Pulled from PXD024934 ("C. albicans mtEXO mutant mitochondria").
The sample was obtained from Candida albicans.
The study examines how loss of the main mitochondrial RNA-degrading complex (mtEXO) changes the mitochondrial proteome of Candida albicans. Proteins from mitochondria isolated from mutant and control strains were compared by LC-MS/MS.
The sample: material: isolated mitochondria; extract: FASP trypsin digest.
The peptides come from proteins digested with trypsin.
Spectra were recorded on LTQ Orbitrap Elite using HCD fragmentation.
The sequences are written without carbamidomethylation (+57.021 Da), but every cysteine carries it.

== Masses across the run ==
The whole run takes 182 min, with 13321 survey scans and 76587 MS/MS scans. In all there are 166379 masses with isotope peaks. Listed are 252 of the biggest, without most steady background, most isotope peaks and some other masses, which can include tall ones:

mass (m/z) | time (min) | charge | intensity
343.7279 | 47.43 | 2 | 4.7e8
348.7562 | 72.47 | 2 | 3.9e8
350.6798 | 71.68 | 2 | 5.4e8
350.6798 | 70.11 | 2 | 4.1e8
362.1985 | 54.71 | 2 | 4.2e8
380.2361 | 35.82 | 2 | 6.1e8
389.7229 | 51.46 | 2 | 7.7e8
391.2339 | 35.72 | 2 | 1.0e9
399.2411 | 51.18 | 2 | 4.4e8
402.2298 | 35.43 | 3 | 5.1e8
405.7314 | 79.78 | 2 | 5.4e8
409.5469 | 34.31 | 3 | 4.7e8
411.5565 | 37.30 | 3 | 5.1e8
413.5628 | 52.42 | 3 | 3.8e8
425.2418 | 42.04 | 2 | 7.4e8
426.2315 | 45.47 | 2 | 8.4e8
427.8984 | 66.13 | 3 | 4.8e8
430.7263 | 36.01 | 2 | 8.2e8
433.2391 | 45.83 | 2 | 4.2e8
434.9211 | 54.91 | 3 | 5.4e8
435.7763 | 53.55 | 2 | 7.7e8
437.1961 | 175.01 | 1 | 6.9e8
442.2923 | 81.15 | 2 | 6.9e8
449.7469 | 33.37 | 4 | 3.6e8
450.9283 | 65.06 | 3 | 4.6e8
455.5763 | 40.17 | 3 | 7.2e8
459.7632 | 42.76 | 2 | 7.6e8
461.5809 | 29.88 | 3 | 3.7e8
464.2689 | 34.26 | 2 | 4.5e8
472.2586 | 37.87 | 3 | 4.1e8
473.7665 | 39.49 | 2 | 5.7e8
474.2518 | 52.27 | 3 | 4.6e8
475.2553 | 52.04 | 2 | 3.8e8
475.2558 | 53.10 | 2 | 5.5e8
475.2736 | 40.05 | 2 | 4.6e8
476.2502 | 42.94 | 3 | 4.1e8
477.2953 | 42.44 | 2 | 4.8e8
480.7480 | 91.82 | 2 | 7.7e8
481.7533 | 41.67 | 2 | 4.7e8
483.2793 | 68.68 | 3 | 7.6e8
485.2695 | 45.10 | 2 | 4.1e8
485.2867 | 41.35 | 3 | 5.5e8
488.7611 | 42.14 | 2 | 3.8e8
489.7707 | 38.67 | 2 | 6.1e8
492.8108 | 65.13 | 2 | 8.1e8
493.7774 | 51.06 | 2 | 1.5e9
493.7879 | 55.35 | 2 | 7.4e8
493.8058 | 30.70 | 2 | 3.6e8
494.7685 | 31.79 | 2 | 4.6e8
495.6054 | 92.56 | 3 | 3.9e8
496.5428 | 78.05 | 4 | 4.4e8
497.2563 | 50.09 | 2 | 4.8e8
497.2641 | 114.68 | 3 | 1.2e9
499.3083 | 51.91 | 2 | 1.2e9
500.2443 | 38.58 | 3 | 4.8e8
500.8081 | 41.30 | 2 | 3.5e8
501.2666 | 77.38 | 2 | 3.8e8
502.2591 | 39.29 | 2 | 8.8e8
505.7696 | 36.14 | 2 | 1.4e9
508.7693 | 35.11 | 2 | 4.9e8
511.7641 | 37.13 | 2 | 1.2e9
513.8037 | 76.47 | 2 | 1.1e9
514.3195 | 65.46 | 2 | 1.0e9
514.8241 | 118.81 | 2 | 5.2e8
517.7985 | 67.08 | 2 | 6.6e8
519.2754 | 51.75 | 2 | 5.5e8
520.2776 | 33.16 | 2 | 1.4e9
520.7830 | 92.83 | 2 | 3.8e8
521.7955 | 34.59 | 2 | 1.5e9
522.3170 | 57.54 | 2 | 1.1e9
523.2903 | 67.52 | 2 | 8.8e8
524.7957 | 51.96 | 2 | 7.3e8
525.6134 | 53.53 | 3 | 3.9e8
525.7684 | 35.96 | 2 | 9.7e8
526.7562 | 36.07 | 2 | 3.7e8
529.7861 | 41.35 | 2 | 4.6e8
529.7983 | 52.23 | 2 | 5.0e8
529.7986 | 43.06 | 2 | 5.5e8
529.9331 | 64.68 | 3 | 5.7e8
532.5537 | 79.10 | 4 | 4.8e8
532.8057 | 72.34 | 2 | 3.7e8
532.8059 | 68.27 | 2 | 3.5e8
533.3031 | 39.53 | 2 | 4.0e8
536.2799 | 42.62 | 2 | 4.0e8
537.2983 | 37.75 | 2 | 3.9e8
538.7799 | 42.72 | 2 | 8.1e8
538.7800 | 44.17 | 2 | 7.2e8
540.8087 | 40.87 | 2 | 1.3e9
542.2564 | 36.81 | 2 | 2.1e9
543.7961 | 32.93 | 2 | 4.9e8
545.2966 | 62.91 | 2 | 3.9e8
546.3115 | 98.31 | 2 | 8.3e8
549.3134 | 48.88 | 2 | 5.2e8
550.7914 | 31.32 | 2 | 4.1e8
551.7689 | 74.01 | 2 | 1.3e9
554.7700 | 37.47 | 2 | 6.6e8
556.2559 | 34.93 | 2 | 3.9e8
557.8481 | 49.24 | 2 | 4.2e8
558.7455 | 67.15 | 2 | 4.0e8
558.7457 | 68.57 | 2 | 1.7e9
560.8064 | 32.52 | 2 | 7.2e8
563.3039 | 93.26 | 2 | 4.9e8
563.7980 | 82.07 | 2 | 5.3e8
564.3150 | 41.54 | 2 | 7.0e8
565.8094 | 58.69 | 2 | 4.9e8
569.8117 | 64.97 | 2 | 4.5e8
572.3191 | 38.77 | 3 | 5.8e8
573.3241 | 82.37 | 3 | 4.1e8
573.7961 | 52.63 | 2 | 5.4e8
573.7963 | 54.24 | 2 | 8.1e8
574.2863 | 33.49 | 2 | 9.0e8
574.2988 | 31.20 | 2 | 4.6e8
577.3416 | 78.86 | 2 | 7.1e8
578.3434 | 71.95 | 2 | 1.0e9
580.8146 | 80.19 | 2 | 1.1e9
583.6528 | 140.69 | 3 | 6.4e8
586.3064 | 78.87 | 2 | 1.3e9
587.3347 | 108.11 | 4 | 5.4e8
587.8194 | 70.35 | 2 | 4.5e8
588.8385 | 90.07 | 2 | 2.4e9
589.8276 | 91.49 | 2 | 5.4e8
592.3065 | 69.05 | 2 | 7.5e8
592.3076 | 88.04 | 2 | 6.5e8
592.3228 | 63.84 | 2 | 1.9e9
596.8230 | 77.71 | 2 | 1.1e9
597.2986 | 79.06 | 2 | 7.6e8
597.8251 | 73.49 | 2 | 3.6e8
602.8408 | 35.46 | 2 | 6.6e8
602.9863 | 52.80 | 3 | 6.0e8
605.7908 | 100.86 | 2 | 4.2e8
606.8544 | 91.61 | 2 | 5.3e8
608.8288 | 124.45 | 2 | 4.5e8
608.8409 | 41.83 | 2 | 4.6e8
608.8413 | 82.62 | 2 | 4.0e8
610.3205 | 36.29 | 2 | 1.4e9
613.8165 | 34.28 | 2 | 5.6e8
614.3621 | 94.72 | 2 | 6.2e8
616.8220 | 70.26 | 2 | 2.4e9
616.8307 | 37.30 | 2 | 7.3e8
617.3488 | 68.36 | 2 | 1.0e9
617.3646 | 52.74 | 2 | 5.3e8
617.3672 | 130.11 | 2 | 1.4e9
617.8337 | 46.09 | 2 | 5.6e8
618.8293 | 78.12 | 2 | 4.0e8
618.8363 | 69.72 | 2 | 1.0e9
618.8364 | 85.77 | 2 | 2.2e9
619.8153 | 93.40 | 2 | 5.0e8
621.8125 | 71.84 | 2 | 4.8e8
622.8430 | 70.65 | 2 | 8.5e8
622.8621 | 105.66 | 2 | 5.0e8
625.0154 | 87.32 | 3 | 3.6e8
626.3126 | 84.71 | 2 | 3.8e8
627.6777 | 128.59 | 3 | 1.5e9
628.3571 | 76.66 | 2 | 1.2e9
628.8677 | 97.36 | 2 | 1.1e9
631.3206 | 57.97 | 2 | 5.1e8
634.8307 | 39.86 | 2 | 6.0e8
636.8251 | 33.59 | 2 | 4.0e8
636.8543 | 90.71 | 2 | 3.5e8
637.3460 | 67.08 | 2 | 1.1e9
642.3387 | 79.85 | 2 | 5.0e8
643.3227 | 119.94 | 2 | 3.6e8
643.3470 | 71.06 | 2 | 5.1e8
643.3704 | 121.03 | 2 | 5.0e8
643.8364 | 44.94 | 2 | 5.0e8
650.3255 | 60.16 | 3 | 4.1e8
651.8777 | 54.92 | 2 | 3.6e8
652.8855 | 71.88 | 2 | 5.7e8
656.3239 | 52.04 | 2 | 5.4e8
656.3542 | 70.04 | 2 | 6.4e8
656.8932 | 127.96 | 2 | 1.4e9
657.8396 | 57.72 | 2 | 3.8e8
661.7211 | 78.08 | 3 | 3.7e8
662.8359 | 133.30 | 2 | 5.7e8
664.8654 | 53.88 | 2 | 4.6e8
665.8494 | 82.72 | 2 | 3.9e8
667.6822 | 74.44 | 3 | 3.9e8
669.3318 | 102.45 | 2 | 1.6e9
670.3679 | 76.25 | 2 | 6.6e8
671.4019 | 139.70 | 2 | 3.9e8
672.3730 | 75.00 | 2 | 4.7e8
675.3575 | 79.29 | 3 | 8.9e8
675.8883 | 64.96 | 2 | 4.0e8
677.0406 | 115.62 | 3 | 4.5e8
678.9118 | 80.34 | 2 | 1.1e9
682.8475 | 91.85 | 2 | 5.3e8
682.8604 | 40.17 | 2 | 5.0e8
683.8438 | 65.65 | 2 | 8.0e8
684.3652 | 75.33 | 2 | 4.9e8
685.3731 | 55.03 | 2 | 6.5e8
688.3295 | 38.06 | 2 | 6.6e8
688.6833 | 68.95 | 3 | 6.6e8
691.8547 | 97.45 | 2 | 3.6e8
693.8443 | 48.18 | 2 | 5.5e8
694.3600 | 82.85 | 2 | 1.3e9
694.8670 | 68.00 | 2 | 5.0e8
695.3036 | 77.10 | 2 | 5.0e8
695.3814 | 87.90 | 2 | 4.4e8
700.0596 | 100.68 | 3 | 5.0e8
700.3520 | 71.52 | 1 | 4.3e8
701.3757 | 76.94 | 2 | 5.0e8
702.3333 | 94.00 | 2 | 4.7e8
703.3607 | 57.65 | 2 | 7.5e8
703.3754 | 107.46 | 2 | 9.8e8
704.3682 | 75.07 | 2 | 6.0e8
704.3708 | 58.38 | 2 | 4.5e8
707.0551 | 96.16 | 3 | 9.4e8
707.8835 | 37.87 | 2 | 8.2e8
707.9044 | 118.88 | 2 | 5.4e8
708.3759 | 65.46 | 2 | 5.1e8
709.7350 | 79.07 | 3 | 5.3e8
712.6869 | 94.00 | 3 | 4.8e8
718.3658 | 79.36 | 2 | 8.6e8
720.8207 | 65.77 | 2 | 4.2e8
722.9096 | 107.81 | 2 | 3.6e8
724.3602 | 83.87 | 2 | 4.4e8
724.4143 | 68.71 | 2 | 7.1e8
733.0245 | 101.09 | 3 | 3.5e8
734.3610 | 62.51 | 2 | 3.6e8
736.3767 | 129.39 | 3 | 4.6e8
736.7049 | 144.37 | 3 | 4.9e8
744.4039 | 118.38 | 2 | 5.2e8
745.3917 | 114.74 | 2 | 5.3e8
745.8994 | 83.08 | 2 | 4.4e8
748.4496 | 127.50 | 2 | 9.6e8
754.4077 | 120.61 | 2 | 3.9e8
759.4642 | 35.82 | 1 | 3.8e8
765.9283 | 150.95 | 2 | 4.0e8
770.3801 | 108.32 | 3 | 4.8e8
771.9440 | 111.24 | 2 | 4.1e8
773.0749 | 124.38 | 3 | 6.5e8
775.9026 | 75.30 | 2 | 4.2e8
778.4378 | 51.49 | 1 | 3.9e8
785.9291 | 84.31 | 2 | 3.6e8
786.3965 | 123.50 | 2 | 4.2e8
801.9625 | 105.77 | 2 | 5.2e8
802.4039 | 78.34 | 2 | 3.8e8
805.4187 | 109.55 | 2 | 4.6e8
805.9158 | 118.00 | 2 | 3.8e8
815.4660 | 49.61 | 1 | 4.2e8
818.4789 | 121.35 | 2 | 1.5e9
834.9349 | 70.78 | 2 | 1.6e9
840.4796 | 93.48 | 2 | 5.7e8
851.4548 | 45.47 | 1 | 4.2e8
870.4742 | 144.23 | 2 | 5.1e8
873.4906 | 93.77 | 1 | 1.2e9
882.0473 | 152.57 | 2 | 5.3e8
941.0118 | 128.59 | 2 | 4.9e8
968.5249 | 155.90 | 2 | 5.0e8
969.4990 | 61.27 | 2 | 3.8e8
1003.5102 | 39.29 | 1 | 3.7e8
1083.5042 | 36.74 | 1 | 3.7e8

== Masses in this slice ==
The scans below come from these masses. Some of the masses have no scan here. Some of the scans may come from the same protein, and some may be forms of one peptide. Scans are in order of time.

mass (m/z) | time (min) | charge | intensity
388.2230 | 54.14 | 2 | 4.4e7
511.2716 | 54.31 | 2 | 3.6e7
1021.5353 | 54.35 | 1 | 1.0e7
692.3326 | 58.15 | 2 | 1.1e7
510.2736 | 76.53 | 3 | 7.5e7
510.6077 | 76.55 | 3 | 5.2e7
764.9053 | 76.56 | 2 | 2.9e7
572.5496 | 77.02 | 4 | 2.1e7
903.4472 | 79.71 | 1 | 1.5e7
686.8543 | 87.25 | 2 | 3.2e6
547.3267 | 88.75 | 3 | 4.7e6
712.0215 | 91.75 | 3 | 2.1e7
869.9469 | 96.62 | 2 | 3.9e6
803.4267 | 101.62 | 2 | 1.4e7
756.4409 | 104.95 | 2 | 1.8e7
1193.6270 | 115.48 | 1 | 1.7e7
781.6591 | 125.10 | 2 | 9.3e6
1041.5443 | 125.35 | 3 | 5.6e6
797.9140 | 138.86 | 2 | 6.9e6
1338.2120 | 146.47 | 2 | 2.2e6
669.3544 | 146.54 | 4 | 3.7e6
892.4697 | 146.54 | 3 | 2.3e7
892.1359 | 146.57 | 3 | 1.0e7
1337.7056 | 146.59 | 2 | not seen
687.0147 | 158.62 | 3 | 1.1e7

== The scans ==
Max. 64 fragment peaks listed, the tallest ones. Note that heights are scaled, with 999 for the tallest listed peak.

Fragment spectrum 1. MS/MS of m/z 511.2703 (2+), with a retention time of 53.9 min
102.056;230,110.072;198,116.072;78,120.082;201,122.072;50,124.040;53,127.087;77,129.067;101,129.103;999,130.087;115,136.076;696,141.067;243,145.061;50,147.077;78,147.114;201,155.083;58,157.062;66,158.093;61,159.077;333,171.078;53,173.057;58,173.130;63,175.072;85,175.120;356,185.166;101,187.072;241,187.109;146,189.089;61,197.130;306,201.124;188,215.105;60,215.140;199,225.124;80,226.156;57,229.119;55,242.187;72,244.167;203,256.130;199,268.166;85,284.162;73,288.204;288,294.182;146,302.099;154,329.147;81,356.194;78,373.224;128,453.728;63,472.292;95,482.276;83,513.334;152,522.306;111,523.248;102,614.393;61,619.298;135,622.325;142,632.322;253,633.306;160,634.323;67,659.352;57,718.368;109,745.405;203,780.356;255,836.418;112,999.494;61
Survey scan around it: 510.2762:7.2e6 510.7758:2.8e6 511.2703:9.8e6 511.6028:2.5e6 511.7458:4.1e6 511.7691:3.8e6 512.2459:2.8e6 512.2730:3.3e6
Best candidate: LKFDDDLR 90%
Protein: Peroxisomal membrane protein PEX14 (PEX14, A0A1D8PSW1)
Interpreted peaks:
- 120.082: Imm-F
- 158.093: y1-NH3
- 175.120: y1
- 242.187: b2
- 288.204: y2
- 780.356: y6
Looks chimeric with: SSVLCVPTR [z=2] - b2 175.072, y3 373.224, y4 472.292, y5 632.322, y6 745.405

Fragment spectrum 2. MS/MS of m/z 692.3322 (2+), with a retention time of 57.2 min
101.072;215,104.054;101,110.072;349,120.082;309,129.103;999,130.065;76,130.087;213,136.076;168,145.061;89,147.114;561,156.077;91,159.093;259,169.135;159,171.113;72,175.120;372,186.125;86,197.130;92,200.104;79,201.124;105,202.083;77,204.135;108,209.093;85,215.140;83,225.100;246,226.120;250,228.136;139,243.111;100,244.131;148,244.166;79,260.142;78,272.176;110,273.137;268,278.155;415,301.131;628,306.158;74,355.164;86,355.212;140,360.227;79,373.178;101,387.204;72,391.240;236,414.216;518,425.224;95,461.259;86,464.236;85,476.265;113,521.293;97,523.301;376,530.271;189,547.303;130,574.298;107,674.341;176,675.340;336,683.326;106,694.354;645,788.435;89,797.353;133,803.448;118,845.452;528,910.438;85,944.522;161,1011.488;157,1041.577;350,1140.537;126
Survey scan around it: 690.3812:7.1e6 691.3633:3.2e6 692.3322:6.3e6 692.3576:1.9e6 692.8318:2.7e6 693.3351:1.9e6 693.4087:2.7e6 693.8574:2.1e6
Best candidate: DKETINEEFMK 99%
Protein: Peroxisomal membrane protein PEX14 (PEX14, A0A1D8PSW1)
Interpreted peaks:
- 104.054: Imm-M
- 120.082: Imm-F
- 129.103: y1-H2O
- 130.087: y1-NH3
- 147.114: y1
- 226.120: b2-H2O
- 244.131: b2
- 278.155: y2
- 355.164: b3-H2O
- 373.178: b3
- 425.224: y3
- 683.326: precursor-H2O²⁺
- 797.353: y6
- 910.438: y7
- 1011.488: y8
- 1140.537: y9

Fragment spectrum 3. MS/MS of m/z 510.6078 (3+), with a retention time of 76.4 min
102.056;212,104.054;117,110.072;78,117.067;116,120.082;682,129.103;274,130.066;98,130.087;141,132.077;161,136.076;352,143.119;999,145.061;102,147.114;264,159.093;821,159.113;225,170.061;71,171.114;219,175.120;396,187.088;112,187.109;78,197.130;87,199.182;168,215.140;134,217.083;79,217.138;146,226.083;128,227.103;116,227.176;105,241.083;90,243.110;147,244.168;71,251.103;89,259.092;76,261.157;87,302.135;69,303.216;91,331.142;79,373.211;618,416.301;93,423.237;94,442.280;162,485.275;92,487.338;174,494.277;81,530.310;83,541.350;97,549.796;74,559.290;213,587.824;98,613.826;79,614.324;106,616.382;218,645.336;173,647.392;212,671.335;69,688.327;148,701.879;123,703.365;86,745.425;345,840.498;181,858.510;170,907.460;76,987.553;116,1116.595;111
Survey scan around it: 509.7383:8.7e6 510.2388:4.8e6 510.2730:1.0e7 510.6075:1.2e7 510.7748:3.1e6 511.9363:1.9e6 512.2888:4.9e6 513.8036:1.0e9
Best candidate: GLNQEEIEEALKR selected as M+1 99%
Protein: Peroxisomal membrane protein PEX14 (PEX14, A0A1D8PSW1)
Interpreted peaks:
- 102.056: Imm-E
- 143.119: a2
- 171.114: b2
- 175.120: y1
- 303.216: y2
- 416.301: y3
- 485.275: y8-H2O²⁺
- 487.338: y4
- 494.277: y8²⁺
- 549.796: y9-H2O²⁺
- 613.826: y10-H2O²⁺
- 614.324: y10-H2O²⁺ M+1
- 616.382: y5
- 671.335: y11-NH3²⁺
- 745.425: y6
- 840.498: y7-H2O
- 858.510: y7
- 987.553: y8
- 1116.595: y9

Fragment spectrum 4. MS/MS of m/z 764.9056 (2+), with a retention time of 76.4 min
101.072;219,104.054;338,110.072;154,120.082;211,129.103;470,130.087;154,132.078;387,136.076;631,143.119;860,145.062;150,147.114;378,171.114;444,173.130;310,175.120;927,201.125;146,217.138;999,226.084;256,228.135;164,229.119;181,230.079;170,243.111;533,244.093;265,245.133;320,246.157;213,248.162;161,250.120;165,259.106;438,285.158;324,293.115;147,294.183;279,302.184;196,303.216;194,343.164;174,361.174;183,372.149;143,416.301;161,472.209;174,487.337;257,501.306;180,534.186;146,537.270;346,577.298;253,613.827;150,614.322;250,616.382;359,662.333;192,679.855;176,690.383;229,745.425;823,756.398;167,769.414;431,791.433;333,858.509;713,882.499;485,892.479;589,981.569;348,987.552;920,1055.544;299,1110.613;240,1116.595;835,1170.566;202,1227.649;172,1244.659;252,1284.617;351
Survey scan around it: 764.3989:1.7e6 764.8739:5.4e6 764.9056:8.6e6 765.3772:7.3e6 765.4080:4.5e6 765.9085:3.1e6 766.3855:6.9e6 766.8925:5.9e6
Best candidate: GLNQEEIEEALKR 99%
Protein: Peroxisomal membrane protein PEX14 (PEX14, A0A1D8PSW1)
Interpreted peaks:
- 101.072: Imm-Q
- 143.119: a2
- 171.114: b2
- 175.120: y1
- 285.158: b3
- 303.216: y2
- 416.301: y3
- 487.337: y4
- 613.827: y10-H2O²⁺
- 614.322: y10-NH3²⁺
- 616.382: y5
- 679.855: y11²⁺
- 745.425: y6
- 756.398: precursor-NH3²⁺
- 858.509: y7
- 987.552: y8
- 1116.595: y9
- 1244.659: y10

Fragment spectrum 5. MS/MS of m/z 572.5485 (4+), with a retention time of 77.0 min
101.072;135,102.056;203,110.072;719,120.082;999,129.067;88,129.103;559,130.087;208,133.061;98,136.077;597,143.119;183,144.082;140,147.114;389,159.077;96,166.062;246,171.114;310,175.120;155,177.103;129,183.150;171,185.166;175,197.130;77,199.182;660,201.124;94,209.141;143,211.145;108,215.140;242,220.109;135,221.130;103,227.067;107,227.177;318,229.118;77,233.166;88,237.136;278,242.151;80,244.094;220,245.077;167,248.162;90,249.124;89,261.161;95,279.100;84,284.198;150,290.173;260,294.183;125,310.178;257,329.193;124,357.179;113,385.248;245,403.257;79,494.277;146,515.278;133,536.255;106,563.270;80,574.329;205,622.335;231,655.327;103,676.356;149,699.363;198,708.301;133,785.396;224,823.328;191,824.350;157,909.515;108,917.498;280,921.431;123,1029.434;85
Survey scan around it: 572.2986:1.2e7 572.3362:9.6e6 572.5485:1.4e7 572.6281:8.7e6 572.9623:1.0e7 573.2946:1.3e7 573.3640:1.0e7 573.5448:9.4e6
Best candidate: no confident match

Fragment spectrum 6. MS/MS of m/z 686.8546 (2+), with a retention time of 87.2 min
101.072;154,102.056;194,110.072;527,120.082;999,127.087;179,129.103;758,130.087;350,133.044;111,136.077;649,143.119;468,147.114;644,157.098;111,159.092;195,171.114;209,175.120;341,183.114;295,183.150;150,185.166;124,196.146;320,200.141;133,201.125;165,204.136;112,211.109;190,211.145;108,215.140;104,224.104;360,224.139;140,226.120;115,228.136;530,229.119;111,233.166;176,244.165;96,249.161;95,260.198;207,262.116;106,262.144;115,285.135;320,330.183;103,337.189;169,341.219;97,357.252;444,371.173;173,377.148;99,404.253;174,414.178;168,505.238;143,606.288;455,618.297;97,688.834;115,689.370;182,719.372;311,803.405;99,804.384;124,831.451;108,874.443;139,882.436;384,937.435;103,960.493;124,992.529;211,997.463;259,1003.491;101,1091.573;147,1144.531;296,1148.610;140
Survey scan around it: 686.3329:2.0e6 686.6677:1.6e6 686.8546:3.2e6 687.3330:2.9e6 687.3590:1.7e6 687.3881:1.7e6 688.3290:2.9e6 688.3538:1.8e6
Relative to scan 4, the neutral mass is about 156.10 Da lighter. Shared peaks include that scan's b2. Shifted by that mass: scan 4's y2 to 147.114 (y1 here), y3 to 260.198 (y2 here), y8 to 831.451 (y7 here), y9 to 960.493 (y8 here).
Best candidate: GLNQEEIEEALK 90%
Protein: Peroxisomal membrane protein PEX14 (PEX14, A0A1D8PSW1)
Interpreted peaks:
- 101.072: Imm-Q
- 102.056: Imm-E
- 129.103: y1-H2O
- 130.087: y1-NH3
- 143.119: a2
- 147.114: y1
- 171.114: b2
- 260.198: y2
- 831.451: y7
- 960.493: y8
Looks chimeric with: LNFDYITSNER [z=2] - y1 175.120, b2 228.136, y4 505.238, y5 606.288, y6 719.372, y7 882.436, y8 997.463, y9 1144.531

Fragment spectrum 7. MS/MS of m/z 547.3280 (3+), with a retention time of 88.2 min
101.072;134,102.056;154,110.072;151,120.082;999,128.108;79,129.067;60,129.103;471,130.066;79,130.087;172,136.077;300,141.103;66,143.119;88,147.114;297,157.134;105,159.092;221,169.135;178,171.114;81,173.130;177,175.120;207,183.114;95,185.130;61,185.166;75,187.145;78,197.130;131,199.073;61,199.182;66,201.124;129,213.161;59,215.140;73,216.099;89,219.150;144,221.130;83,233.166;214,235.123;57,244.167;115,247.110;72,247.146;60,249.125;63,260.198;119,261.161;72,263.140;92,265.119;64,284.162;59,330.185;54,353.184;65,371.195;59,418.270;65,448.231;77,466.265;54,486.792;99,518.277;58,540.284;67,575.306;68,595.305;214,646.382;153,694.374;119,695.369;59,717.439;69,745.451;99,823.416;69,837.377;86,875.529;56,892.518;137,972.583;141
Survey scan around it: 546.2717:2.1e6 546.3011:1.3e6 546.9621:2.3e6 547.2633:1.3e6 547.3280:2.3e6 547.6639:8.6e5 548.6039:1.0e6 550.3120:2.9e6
Best candidate: IAPVSSIPSASEILKK 90%
Protein: Peroxisomal membrane protein PEX14 (PEX14, A0A1D8PSW1)
Interpreted peaks:
- 102.056: Imm-E
- 129.103: y1-H2O
- 130.087: y1-NH3
- 147.114: y1
- 157.134: a2
- 185.130: b2
- 486.792: y9²⁺
- 875.529: y8
- 972.583: y9

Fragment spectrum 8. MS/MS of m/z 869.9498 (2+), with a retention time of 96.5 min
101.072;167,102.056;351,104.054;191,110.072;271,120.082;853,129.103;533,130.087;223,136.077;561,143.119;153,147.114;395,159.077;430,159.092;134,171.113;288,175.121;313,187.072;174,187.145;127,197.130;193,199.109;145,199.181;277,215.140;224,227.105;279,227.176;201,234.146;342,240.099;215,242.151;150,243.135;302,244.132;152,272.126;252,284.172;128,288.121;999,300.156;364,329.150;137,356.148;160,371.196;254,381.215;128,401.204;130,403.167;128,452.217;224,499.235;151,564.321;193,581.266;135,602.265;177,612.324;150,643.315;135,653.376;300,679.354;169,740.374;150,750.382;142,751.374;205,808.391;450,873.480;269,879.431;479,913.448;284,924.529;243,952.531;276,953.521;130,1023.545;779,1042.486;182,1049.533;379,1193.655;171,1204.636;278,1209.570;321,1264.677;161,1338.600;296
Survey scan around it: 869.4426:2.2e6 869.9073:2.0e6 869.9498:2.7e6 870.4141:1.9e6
Best candidate: N(deam)GVMAAGIPSWQLQHK selected as M+1 55%
Protein: Peroxisomal membrane protein PEX14 (PEX14, A0A1D8PSW1), if the peptide is right
Interpreted peaks:
- 101.072: Imm-Q
- 104.054: Imm-M
- 110.072: Imm-H
- 129.103: y1-H2O
- 130.087: y1-NH3
- 147.114: y1
- 159.092: Imm-W
- 242.151: internal AGI
- 244.132: a3
- 272.126: b3
- 284.172: y2
- 403.167: b4
- 499.235: internal PSWQ
- 602.265: b7
- 653.376: y5
- 740.374: internal PSWQLQ
- 1023.545: y8
- 1193.655: y10
- 1264.677: y11

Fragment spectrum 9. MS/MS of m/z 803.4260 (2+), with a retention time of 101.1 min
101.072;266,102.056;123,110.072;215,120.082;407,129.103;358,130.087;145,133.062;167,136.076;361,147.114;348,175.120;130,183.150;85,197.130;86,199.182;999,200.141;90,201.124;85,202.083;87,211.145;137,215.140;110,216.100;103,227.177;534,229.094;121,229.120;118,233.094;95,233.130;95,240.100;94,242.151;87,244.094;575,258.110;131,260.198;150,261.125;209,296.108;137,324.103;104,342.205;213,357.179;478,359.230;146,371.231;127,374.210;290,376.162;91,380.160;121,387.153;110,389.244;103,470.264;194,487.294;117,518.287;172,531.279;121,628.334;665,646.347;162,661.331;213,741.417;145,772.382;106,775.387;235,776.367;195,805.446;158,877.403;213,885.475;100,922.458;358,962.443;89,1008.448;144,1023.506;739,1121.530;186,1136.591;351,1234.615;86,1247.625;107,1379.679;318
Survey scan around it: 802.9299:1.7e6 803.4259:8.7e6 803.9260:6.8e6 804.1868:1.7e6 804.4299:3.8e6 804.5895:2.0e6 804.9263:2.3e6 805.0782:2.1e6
Best candidate: ILDQLTFEQEEIK 99%
Protein: Peroxisomal membrane protein PEX14 (PEX14, A0A1D8PSW1)
Interpreted peaks:
- 101.072: Imm-Q
- 102.056: Imm-E
- 120.082: Imm-F
- 129.103: y1-H2O
- 130.087: y1-NH3
- 147.114: y1
- 197.130: internal LT-H2O
- 199.182: a2
- 201.124: internal LD-CO
- 215.140: internal LT
- 216.100: internal DQ-CO
- 227.177: b2
- 229.120: internal LD
- 240.100: internal EQ-H2O
- 242.151: internal QL
- 244.094: internal DQ
- 258.110: internal EQ
- 260.198: y2
- 342.205: b3
- 357.179: internal LDQ
- 371.231: y3-H2O
- 387.153: internal EQE
- 389.244: y3
- 470.264: b4
- 518.287: y4
- 628.334: y5-H2O
- 646.347: y5
- 775.387: y6
- 922.458: y7
- 1023.506: y8
- 1136.591: y9
- 1247.625: y10-NH3
- 1379.679: y11

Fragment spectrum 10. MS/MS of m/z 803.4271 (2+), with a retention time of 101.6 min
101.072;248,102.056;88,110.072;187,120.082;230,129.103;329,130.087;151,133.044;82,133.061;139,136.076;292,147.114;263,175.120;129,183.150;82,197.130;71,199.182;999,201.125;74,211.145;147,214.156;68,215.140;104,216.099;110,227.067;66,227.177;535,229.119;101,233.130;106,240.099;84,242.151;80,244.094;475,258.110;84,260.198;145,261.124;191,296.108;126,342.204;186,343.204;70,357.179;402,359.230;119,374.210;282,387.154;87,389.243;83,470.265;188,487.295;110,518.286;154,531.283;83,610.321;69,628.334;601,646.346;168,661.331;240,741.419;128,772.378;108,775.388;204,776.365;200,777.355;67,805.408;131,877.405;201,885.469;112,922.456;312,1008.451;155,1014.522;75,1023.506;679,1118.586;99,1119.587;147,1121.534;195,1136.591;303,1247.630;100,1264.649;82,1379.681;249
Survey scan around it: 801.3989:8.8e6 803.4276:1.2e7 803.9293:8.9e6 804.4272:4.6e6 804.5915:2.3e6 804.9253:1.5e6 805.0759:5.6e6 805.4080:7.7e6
Same precursor as scan 9. Recurring here: that scan's y3, y4, y5, y6, y7, y8, y9 and y11.
Best candidate: ILDQLTFEQEEIK 99%
Protein: Peroxisomal membrane protein PEX14 (PEX14, A0A1D8PSW1)
Interpreted peaks:
- 101.072: Imm-Q
- 102.056: Imm-E
- 120.082: Imm-F
- 129.103: y1-H2O
- 130.087: y1-NH3
- 147.114: y1
- 197.130: internal LT-H2O
- 199.182: a2
- 201.125: internal LD-CO
- 214.156: internal QL-CO
- 215.140: internal LT
- 216.099: internal DQ-CO
- 227.177: b2
- 229.119: internal LD
- 240.099: internal EQ-H2O
- 242.151: internal QL
- 244.094: internal DQ
- 258.110: internal EQ
- 260.198: y2
- 342.204: b3
- 357.179: internal LDQ
- 387.154: internal EQE
- 389.243: y3
- 470.265: b4
- 518.286: y4
- 628.334: y5-H2O
- 646.346: y5
- 775.388: y6
- 922.456: y7
- 1023.506: y8
- 1118.586: y9-H2O
- 1136.591: y9
- 1247.630: y10-NH3
- 1264.649: y10
- 1379.681: y11

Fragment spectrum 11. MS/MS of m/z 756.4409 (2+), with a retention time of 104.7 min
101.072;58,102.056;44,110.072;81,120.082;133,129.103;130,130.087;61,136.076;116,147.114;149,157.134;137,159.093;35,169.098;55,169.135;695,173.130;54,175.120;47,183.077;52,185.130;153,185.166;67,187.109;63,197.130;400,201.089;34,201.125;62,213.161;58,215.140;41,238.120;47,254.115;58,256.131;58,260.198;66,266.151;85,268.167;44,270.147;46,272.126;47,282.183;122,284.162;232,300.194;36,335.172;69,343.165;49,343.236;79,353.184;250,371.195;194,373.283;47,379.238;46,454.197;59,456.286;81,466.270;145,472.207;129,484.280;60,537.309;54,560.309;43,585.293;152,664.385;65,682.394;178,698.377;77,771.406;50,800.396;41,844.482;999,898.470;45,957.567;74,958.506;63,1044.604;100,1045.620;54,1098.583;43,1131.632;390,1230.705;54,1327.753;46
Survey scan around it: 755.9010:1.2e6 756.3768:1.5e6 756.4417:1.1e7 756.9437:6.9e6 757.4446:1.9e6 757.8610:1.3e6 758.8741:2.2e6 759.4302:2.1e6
Relative to scan 7, the neutral mass is about 128.09 Da lighter. Recurring here: scan 7's b2 and y1. Moved by the same mass: that scan's y9 to 844.482 (y8 here).
Best candidate: IAPVSSIPSASEILK 99%
Protein: Peroxisomal membrane protein PEX14 (PEX14, A0A1D8PSW1)
Interpreted peaks:
- 102.056: Imm-E
- 129.103: y1-H2O
- 130.087: y1-NH3
- 147.114: y1
- 157.134: a2
- 185.130: b2
- 238.120: internal PSA-H2O
- 256.131: internal PSA
- 260.198: y2
- 266.151: internal PVS-H2O
- 268.167: internal APV
- 282.183: b3
- 284.162: internal PVS
- 343.165: internal PSAS
- 371.195: internal PVSS
- 373.283: y3
- 472.207: internal PSASE
- 484.280: internal PVSSI
- 537.309: b6-H2O
- 585.293: internal PSASEI
- 664.385: y13²⁺
- 844.482: y8
- 957.567: y9
- 1044.604: y10
- 1131.632: y11
- 1230.705: y12
- 1327.753: y13
Looks chimeric with: LVSISITDPAPEIR [z=2] - y1 175.120, b2 213.161, b3 300.194, y6 682.394, y8 898.470, y10 1098.583

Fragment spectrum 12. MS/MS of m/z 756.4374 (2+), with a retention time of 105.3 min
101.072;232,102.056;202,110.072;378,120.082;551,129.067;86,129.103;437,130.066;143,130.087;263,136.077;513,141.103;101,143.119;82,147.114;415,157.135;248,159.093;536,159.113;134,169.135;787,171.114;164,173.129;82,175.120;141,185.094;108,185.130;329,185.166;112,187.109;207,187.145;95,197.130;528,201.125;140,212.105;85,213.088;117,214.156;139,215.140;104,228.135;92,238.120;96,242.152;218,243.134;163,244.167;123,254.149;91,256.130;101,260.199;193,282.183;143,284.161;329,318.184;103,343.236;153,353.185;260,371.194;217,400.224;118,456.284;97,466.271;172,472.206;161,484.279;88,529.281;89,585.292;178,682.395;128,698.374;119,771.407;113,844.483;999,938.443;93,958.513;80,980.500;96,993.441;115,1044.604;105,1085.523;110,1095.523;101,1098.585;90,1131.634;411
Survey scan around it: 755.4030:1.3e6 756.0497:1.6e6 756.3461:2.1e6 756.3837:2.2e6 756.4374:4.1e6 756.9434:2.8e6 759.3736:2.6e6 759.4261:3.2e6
Same precursor as scan 11. The peaks in common include that scan's b2, b3, y1, y2, y8, y10 and y11.
Best candidate: IAPVSSIPSASEILK 90%
Protein: Peroxisomal membrane protein PEX14 (PEX14, A0A1D8PSW1)
Interpreted peaks:
- 102.056: Imm-E
- 129.103: y1-H2O
- 130.087: y1-NH3
- 147.114: y1
- 157.135: a2
- 185.130: b2
- 238.120: internal PSA-H2O
- 256.130: internal PSA
- 260.199: y2
- 282.183: b3
- 284.161: internal PVS
- 371.194: internal PVSS
- 472.206: internal PSASE
- 484.279: internal PVSSI
- 585.292: internal PSASEI
- 844.483: y8
- 1044.604: y10
- 1131.634: y11

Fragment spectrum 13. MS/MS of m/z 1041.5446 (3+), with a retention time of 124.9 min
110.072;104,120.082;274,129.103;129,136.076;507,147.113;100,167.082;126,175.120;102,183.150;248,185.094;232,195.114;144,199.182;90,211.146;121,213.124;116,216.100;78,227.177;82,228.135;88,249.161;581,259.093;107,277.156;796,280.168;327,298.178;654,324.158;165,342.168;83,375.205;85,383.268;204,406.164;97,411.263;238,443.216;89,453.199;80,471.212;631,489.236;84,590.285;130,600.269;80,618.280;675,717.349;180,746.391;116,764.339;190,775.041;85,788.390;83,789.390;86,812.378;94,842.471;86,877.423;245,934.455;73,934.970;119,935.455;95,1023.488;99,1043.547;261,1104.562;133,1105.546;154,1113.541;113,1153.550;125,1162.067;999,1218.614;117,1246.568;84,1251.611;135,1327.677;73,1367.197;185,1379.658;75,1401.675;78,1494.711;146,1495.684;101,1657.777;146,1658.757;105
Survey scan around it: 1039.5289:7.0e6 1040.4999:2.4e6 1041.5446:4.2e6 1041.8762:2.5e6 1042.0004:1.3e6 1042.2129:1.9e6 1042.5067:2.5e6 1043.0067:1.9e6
Best candidate: YLIPSIIPPSQSSIDKDKETINEEFMK 60%
Protein: Peroxisomal membrane protein PEX14 (PEX14, A0A1D8PSW1), if the peptide is right
Interpreted peaks:
- 120.082: Imm-F
- 129.103: y1-H2O
- 136.076: Imm-Y
- 147.113: y1
- 249.161: a2
- 277.156: b2
- 280.168: internal IPS-H2O
- 298.178: internal IPS
- 406.164: internal EEF
- 411.263: internal LIPS
- 1113.541: y19²⁺
- 1153.550: y20-NH3²⁺
- 1162.067: y20²⁺
- 1218.614: y21²⁺
- 1251.611: y10-NH3
- 1367.197: y24²⁺
- 1494.711: y12-NH3

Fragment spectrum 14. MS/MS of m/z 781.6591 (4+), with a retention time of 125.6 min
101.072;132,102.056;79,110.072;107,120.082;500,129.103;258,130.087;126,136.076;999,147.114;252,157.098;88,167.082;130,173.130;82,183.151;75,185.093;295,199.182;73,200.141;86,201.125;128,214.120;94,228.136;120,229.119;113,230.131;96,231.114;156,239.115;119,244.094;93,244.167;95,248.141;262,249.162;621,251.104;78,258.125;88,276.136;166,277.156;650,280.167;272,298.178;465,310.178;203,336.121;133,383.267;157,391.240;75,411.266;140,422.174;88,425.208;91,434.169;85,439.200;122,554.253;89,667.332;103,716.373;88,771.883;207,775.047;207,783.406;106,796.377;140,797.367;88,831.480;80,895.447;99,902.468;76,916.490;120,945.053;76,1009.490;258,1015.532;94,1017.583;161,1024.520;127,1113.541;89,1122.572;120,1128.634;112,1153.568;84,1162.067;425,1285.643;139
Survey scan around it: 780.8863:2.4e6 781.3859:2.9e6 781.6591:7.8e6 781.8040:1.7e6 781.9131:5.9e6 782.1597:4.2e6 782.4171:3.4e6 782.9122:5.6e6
Best candidate: YLIPSIIPPSQSSIDKDKETINEEFMK selected as M+1 60%
Protein: Peroxisomal membrane protein PEX14 (PEX14, A0A1D8PSW1), if the peptide is right
Interpreted peaks:
- 101.072: Imm-Q
- 102.056: Imm-E
- 120.082: Imm-F
- 129.103: y1-H2O
- 130.087: y1-NH3
- 136.076: Imm-Y
- 147.114: y1
- 249.162: a2
- 277.156: b2
- 280.167: internal IPS-H2O
- 298.178: internal IPS
- 411.266: internal LIPS
- 775.047: y20³⁺
- 1113.541: y19²⁺
- 1162.067: y20²⁺

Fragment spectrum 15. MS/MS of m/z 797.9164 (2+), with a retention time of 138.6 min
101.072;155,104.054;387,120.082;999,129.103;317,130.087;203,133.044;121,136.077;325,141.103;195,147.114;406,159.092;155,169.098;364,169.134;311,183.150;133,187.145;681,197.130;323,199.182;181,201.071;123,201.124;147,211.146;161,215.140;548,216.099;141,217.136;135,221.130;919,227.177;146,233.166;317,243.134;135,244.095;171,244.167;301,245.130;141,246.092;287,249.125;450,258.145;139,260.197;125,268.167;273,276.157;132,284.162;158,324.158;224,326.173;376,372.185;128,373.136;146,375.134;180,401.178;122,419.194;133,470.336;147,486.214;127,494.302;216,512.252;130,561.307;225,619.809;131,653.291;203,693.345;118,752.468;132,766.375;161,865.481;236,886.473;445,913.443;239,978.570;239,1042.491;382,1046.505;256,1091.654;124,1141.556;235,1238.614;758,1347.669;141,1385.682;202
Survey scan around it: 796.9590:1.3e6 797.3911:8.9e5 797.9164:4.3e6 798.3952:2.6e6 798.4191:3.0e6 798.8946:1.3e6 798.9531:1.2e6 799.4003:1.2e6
Best candidate: MNEELINSAVSFLK 99%
Protein: Peroxisomal membrane protein PEX14 (PEX14, A0A1D8PSW1)
Interpreted peaks:
- 104.054: Imm-M
- 120.082: Imm-F
- 129.103: y1-H2O
- 130.087: y1-NH3
- 147.114: y1
- 246.092: b2
- 258.145: internal SAV
- 260.197: y2
- 373.136: internal NEE
- 375.134: b3
- 494.302: y4
- 865.481: y8
- 978.570: y9
- 1091.654: y10
Looks chimeric with: TFTSLCPLDWVEK [z=2] - b2 249.125, y2 276.157, y4 561.307, y7 886.473, y8 1046.505, y11 1347.669

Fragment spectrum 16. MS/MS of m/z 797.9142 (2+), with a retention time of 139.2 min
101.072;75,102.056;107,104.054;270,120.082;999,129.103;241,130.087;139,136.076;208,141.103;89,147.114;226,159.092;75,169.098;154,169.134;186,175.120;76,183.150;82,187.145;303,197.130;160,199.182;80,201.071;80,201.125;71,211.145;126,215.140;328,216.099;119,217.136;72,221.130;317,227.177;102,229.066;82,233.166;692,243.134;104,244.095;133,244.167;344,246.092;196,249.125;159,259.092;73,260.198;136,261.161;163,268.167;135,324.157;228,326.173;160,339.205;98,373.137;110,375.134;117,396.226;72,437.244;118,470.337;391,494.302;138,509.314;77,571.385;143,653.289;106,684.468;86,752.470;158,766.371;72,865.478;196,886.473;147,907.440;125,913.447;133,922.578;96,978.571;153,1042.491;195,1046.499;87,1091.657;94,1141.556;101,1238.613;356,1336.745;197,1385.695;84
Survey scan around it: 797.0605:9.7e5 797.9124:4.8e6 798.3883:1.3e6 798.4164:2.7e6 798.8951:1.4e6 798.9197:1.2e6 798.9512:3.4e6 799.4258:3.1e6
Same precursor as scan 15. Shared peaks include that scan's b2, b3, y1, y2, y4, y8, y9 and y10.
Best candidate: MNEELINSAVSFLK 99%
Protein: Peroxisomal membrane protein PEX14 (PEX14, A0A1D8PSW1)
Interpreted peaks:
- 102.056: Imm-E
- 104.054: Imm-M
- 120.082: Imm-F
- 129.103: y1-H2O
- 130.087: y1-NH3
- 147.114: y1
- 229.066: b2-NH3
- 246.092: b2
- 260.198: y2
- 373.137: internal NEE
- 375.134: b3
- 494.302: y4
- 865.478: y8
- 978.571: y9
- 1091.657: y10

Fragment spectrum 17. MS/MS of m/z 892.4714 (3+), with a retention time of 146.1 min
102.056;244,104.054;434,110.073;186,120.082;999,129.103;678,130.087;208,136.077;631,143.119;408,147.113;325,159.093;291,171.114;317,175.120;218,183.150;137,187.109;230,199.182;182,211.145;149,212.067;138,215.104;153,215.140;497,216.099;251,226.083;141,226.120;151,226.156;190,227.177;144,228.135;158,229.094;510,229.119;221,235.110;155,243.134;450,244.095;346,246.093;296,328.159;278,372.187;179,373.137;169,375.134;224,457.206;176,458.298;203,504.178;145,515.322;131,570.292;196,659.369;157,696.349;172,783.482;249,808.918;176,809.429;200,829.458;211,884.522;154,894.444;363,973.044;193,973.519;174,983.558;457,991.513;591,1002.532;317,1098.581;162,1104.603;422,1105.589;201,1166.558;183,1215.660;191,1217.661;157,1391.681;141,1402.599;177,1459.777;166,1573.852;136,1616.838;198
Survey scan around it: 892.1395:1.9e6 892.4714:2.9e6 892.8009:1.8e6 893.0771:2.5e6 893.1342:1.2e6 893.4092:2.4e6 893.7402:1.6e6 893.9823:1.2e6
Best candidate: MNEELINSAVSFLKDPQVGGSPLTK selected as M+1 70% / MNEELIN(deam)SAVSFLKDPQVGGSPLTK 20%
Protein: Peroxisomal membrane protein PEX14 (PEX14, A0A1D8PSW1)
Interpreted peaks, taking the likeliest candidate:
- 102.056: Imm-E
- 104.054: Imm-M
- 120.082: Imm-F
- 129.103: y1-H2O
- 130.087: y1-NH3
- 147.113: y1
- 246.093: b2
- 372.187: internal NSAV
- 373.137: internal NEE
- 375.134: b3
- 458.298: y4
- 504.178: b4
- 659.369: y7
- 983.558: y10
- 1098.581: y11
- 1573.852: y15

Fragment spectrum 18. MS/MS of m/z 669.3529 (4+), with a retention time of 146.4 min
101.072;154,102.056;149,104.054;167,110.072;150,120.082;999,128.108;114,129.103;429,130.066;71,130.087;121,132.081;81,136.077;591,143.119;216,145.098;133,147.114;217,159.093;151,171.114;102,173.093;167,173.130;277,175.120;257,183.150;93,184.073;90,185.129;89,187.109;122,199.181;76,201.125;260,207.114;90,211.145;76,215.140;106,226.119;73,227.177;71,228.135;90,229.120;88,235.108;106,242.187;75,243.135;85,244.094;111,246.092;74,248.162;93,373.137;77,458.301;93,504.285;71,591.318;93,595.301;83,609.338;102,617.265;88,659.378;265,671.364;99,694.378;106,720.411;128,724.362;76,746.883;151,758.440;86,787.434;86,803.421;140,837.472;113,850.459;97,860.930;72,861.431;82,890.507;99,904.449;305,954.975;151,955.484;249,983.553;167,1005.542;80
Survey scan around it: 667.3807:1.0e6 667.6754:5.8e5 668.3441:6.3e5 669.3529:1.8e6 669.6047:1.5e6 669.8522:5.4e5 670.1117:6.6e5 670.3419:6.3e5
Best candidate: MNEELINSAVSFLKDPQVGGSPLTK 90%
Protein: Peroxisomal membrane protein PEX14 (PEX14, A0A1D8PSW1)
Interpreted peaks:
- 101.072: Imm-Q
- 102.056: Imm-E
- 104.054: Imm-M
- 120.082: Imm-F
- 129.103: y1-H2O
- 130.087: y1-NH3
- 147.114: y1
- 246.092: b2
- 248.162: y2
- 373.137: internal NEE
- 458.301: y4
- 504.285: internal FLKD
- 617.265: b5
- 659.378: y7
- 758.440: y8
- 787.434: y15²⁺
- 983.553: y10

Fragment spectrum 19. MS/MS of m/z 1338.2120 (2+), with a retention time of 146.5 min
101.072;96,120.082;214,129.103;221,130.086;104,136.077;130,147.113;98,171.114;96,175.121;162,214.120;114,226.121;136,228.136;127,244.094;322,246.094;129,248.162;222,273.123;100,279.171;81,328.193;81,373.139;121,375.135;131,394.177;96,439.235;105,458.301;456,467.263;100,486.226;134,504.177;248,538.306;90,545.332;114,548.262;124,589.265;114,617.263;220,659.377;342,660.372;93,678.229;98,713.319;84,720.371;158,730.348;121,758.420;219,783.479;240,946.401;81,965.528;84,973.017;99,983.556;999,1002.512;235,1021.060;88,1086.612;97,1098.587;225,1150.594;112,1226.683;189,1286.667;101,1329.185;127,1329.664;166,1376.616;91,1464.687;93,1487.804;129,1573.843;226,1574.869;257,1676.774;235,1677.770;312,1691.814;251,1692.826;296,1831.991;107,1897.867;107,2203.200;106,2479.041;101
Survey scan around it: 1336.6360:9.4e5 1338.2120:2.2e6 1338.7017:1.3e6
Best candidate: MNEELINSAVSFLKDPQVGGSPLTK selected as M+1 75% / MNEELIN(deam)SAVSFLKDPQVGGSPLTK 15%
Protein: Peroxisomal membrane protein PEX14 (PEX14, A0A1D8PSW1)
Interpreted peaks, taking the likeliest candidate:
- 101.072: Imm-Q
- 120.082: Imm-F
- 129.103: y1-H2O
- 130.086: y1-NH3
- 147.113: y1
- 171.114: internal AV
- 214.120: internal VGG
- 226.121: internal PQ
- 228.136: internal IN
- 244.094: internal NE
- 246.094: b2
- 248.162: y2
- 273.123: internal NSA
- 373.139: internal NEE
- 375.135: b3
- 439.235: internal PQVGG
- 458.301: y4
- 486.226: internal NEEL
- 504.177: b4
- 545.332: y5
- 589.265: a5
- 617.263: b5
- 659.377: y7
- 713.319: b6-NH3
- 730.348: b6
- 983.556: y10
- 1021.060: y20-NH3²⁺
- 1098.587: y11
- 1226.683: y12
- 1329.185: precursor-NH3²⁺

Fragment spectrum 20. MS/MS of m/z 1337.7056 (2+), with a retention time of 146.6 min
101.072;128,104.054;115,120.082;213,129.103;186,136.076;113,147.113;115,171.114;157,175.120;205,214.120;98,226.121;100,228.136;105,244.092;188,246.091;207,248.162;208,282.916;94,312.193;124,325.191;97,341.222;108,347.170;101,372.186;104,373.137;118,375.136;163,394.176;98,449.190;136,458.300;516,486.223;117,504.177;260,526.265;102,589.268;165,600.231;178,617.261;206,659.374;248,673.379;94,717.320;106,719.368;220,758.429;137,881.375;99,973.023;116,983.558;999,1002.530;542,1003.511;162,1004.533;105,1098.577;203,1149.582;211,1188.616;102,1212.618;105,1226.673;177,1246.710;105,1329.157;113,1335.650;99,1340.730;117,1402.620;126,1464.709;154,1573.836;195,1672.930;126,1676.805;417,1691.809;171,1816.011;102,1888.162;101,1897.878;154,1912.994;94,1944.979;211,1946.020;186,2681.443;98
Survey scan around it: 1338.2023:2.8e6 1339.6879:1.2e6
The same neutral mass as scan 18, in a different charge state and at about the same time. Shared peaks include that scan's b2, b5, y1, y2, y4, y7, y8 and y10.
Best candidate: MNEELINSAVSFLKDPQVGGSPLTK 90%
Protein: Peroxisomal membrane protein PEX14 (PEX14, A0A1D8PSW1)
Interpreted peaks:
- 101.072: Imm-Q
- 104.054: Imm-M
- 120.082: Imm-F
- 129.103: y1-H2O
- 147.113: y1
- 171.114: internal AV
- 214.120: internal VGG
- 226.121: internal PQ
- 228.136: internal IN
- 244.092: internal NE
- 246.091: b2
- 248.162: y2
- 312.193: internal PLT
- 325.191: internal PQV
- 372.186: internal NSAV
- 373.137: internal NEE
- 375.136: b3
- 458.300: y4
- 486.223: internal NEEL
- 504.177: b4
- 526.265: internal PQVGGS
- 589.268: a5
- 600.231: b5-NH3
- 617.261: b5
- 659.374: y7
- 758.429: y8
- 973.023: y19²⁺
- 983.558: y10
- 1098.577: y11
- 1226.673: y12
- 1329.157: precursor-NH3²⁺
- 1335.650: b12
- 1573.836: y15
- 1672.930: y16
- 1691.809: b15

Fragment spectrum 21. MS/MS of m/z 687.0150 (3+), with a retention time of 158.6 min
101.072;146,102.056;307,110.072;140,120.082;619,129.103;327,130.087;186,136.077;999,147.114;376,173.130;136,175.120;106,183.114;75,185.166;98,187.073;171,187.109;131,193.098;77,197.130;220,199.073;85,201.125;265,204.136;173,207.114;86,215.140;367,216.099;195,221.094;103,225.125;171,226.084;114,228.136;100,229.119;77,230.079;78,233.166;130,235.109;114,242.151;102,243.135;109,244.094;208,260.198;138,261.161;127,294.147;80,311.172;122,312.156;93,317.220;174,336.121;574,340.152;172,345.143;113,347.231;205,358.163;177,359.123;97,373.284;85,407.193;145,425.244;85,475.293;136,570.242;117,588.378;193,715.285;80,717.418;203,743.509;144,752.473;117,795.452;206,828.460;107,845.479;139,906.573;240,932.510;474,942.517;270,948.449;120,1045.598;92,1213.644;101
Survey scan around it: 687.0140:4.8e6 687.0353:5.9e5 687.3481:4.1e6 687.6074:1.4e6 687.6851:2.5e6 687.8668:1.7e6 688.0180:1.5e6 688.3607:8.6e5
Best candidate: ENINDELGEISQELQSLK 99%
Protein: Peroxisomal membrane protein PEX14 (PEX14, A0A1D8PSW1)
Interpreted peaks:
- 101.072: Imm-Q
- 102.056: a1
- 129.103: y1-H2O
- 130.087: y1-NH3
- 147.114: y1
- 216.099: a2
- 226.084: b2-H2O
- 244.094: b2
- 260.198: y2
- 340.152: b3-NH3
- 345.143: internal SQE
- 347.231: y3
- 358.163: internal DEL
- 359.123: internal NDE
- 475.293: y4
- 588.378: y5
- 717.418: y6
- 828.460: y7-NH3
- 845.479: y7
- 932.510: y8
- 1045.598: y9
- 1213.644: y11-H2O

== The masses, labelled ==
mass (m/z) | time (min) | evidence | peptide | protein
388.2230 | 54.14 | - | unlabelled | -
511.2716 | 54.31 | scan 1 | LKFDDDLR | PEX14
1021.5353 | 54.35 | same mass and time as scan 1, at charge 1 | LKFDDDLR | PEX14
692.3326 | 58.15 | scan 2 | DKETINEEFMK | PEX14
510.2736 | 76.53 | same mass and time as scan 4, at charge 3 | GLNQEEIEEALKR | PEX14
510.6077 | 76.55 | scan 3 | GLNQEEIEEALKR selected as M+1 | PEX14
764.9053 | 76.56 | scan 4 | GLNQEEIEEALKR | PEX14
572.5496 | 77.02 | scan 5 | unlabelled | -
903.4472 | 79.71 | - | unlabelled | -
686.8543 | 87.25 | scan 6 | GLNQEEIEEALK | PEX14
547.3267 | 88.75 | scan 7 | IAPVSSIPSASEILKK | PEX14
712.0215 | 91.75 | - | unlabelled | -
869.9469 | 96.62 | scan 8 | N(deam)GVMAAGIPSWQLQHK selected as M+1 (uncertain) | PEX14, if the peptide is right
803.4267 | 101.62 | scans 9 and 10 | ILDQLTFEQEEIK | PEX14
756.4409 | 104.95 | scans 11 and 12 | IAPVSSIPSASEILK | PEX14
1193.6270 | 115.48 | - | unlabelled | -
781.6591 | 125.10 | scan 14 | YLIPSIIPPSQSSIDKDKETINEEFMK selected as M+1 (uncertain) | PEX14, if the peptide is right
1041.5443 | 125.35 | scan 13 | YLIPSIIPPSQSSIDKDKETINEEFMK (uncertain) | PEX14, if the peptide is right
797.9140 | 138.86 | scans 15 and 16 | MNEELINSAVSFLK | PEX14
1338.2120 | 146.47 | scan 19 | MNEELINSAVSFLKDPQVGGSPLTK selected as M+1 (uncertain) | PEX14
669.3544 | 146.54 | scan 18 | MNEELINSAVSFLKDPQVGGSPLTK | PEX14
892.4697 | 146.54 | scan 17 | MNEELINSAVSFLKDPQVGGSPLTK selected as M+1 (uncertain) | PEX14
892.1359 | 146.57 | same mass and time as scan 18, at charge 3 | MNEELINSAVSFLKDPQVGGSPLTK | PEX14
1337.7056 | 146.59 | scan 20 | MNEELINSAVSFLKDPQVGGSPLTK | PEX14
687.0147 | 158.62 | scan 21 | ENINDELGEISQELQSLK | PEX14

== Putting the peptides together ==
- Scans 1, 2, 3, 4, 6, 7, 9, 10, 11, 12, 15, 16, 17, 18, 19, 20 and 21: 10 peptides of Peroxisomal membrane protein PEX14 (PEX14, A0A1D8PSW1). These scans cover residues 1-25, 34-46, 146-156, 160-172, 201-208, 230-247 and 274-289 of its 452 residues. Scans 8, 13 and 14 may belong here too.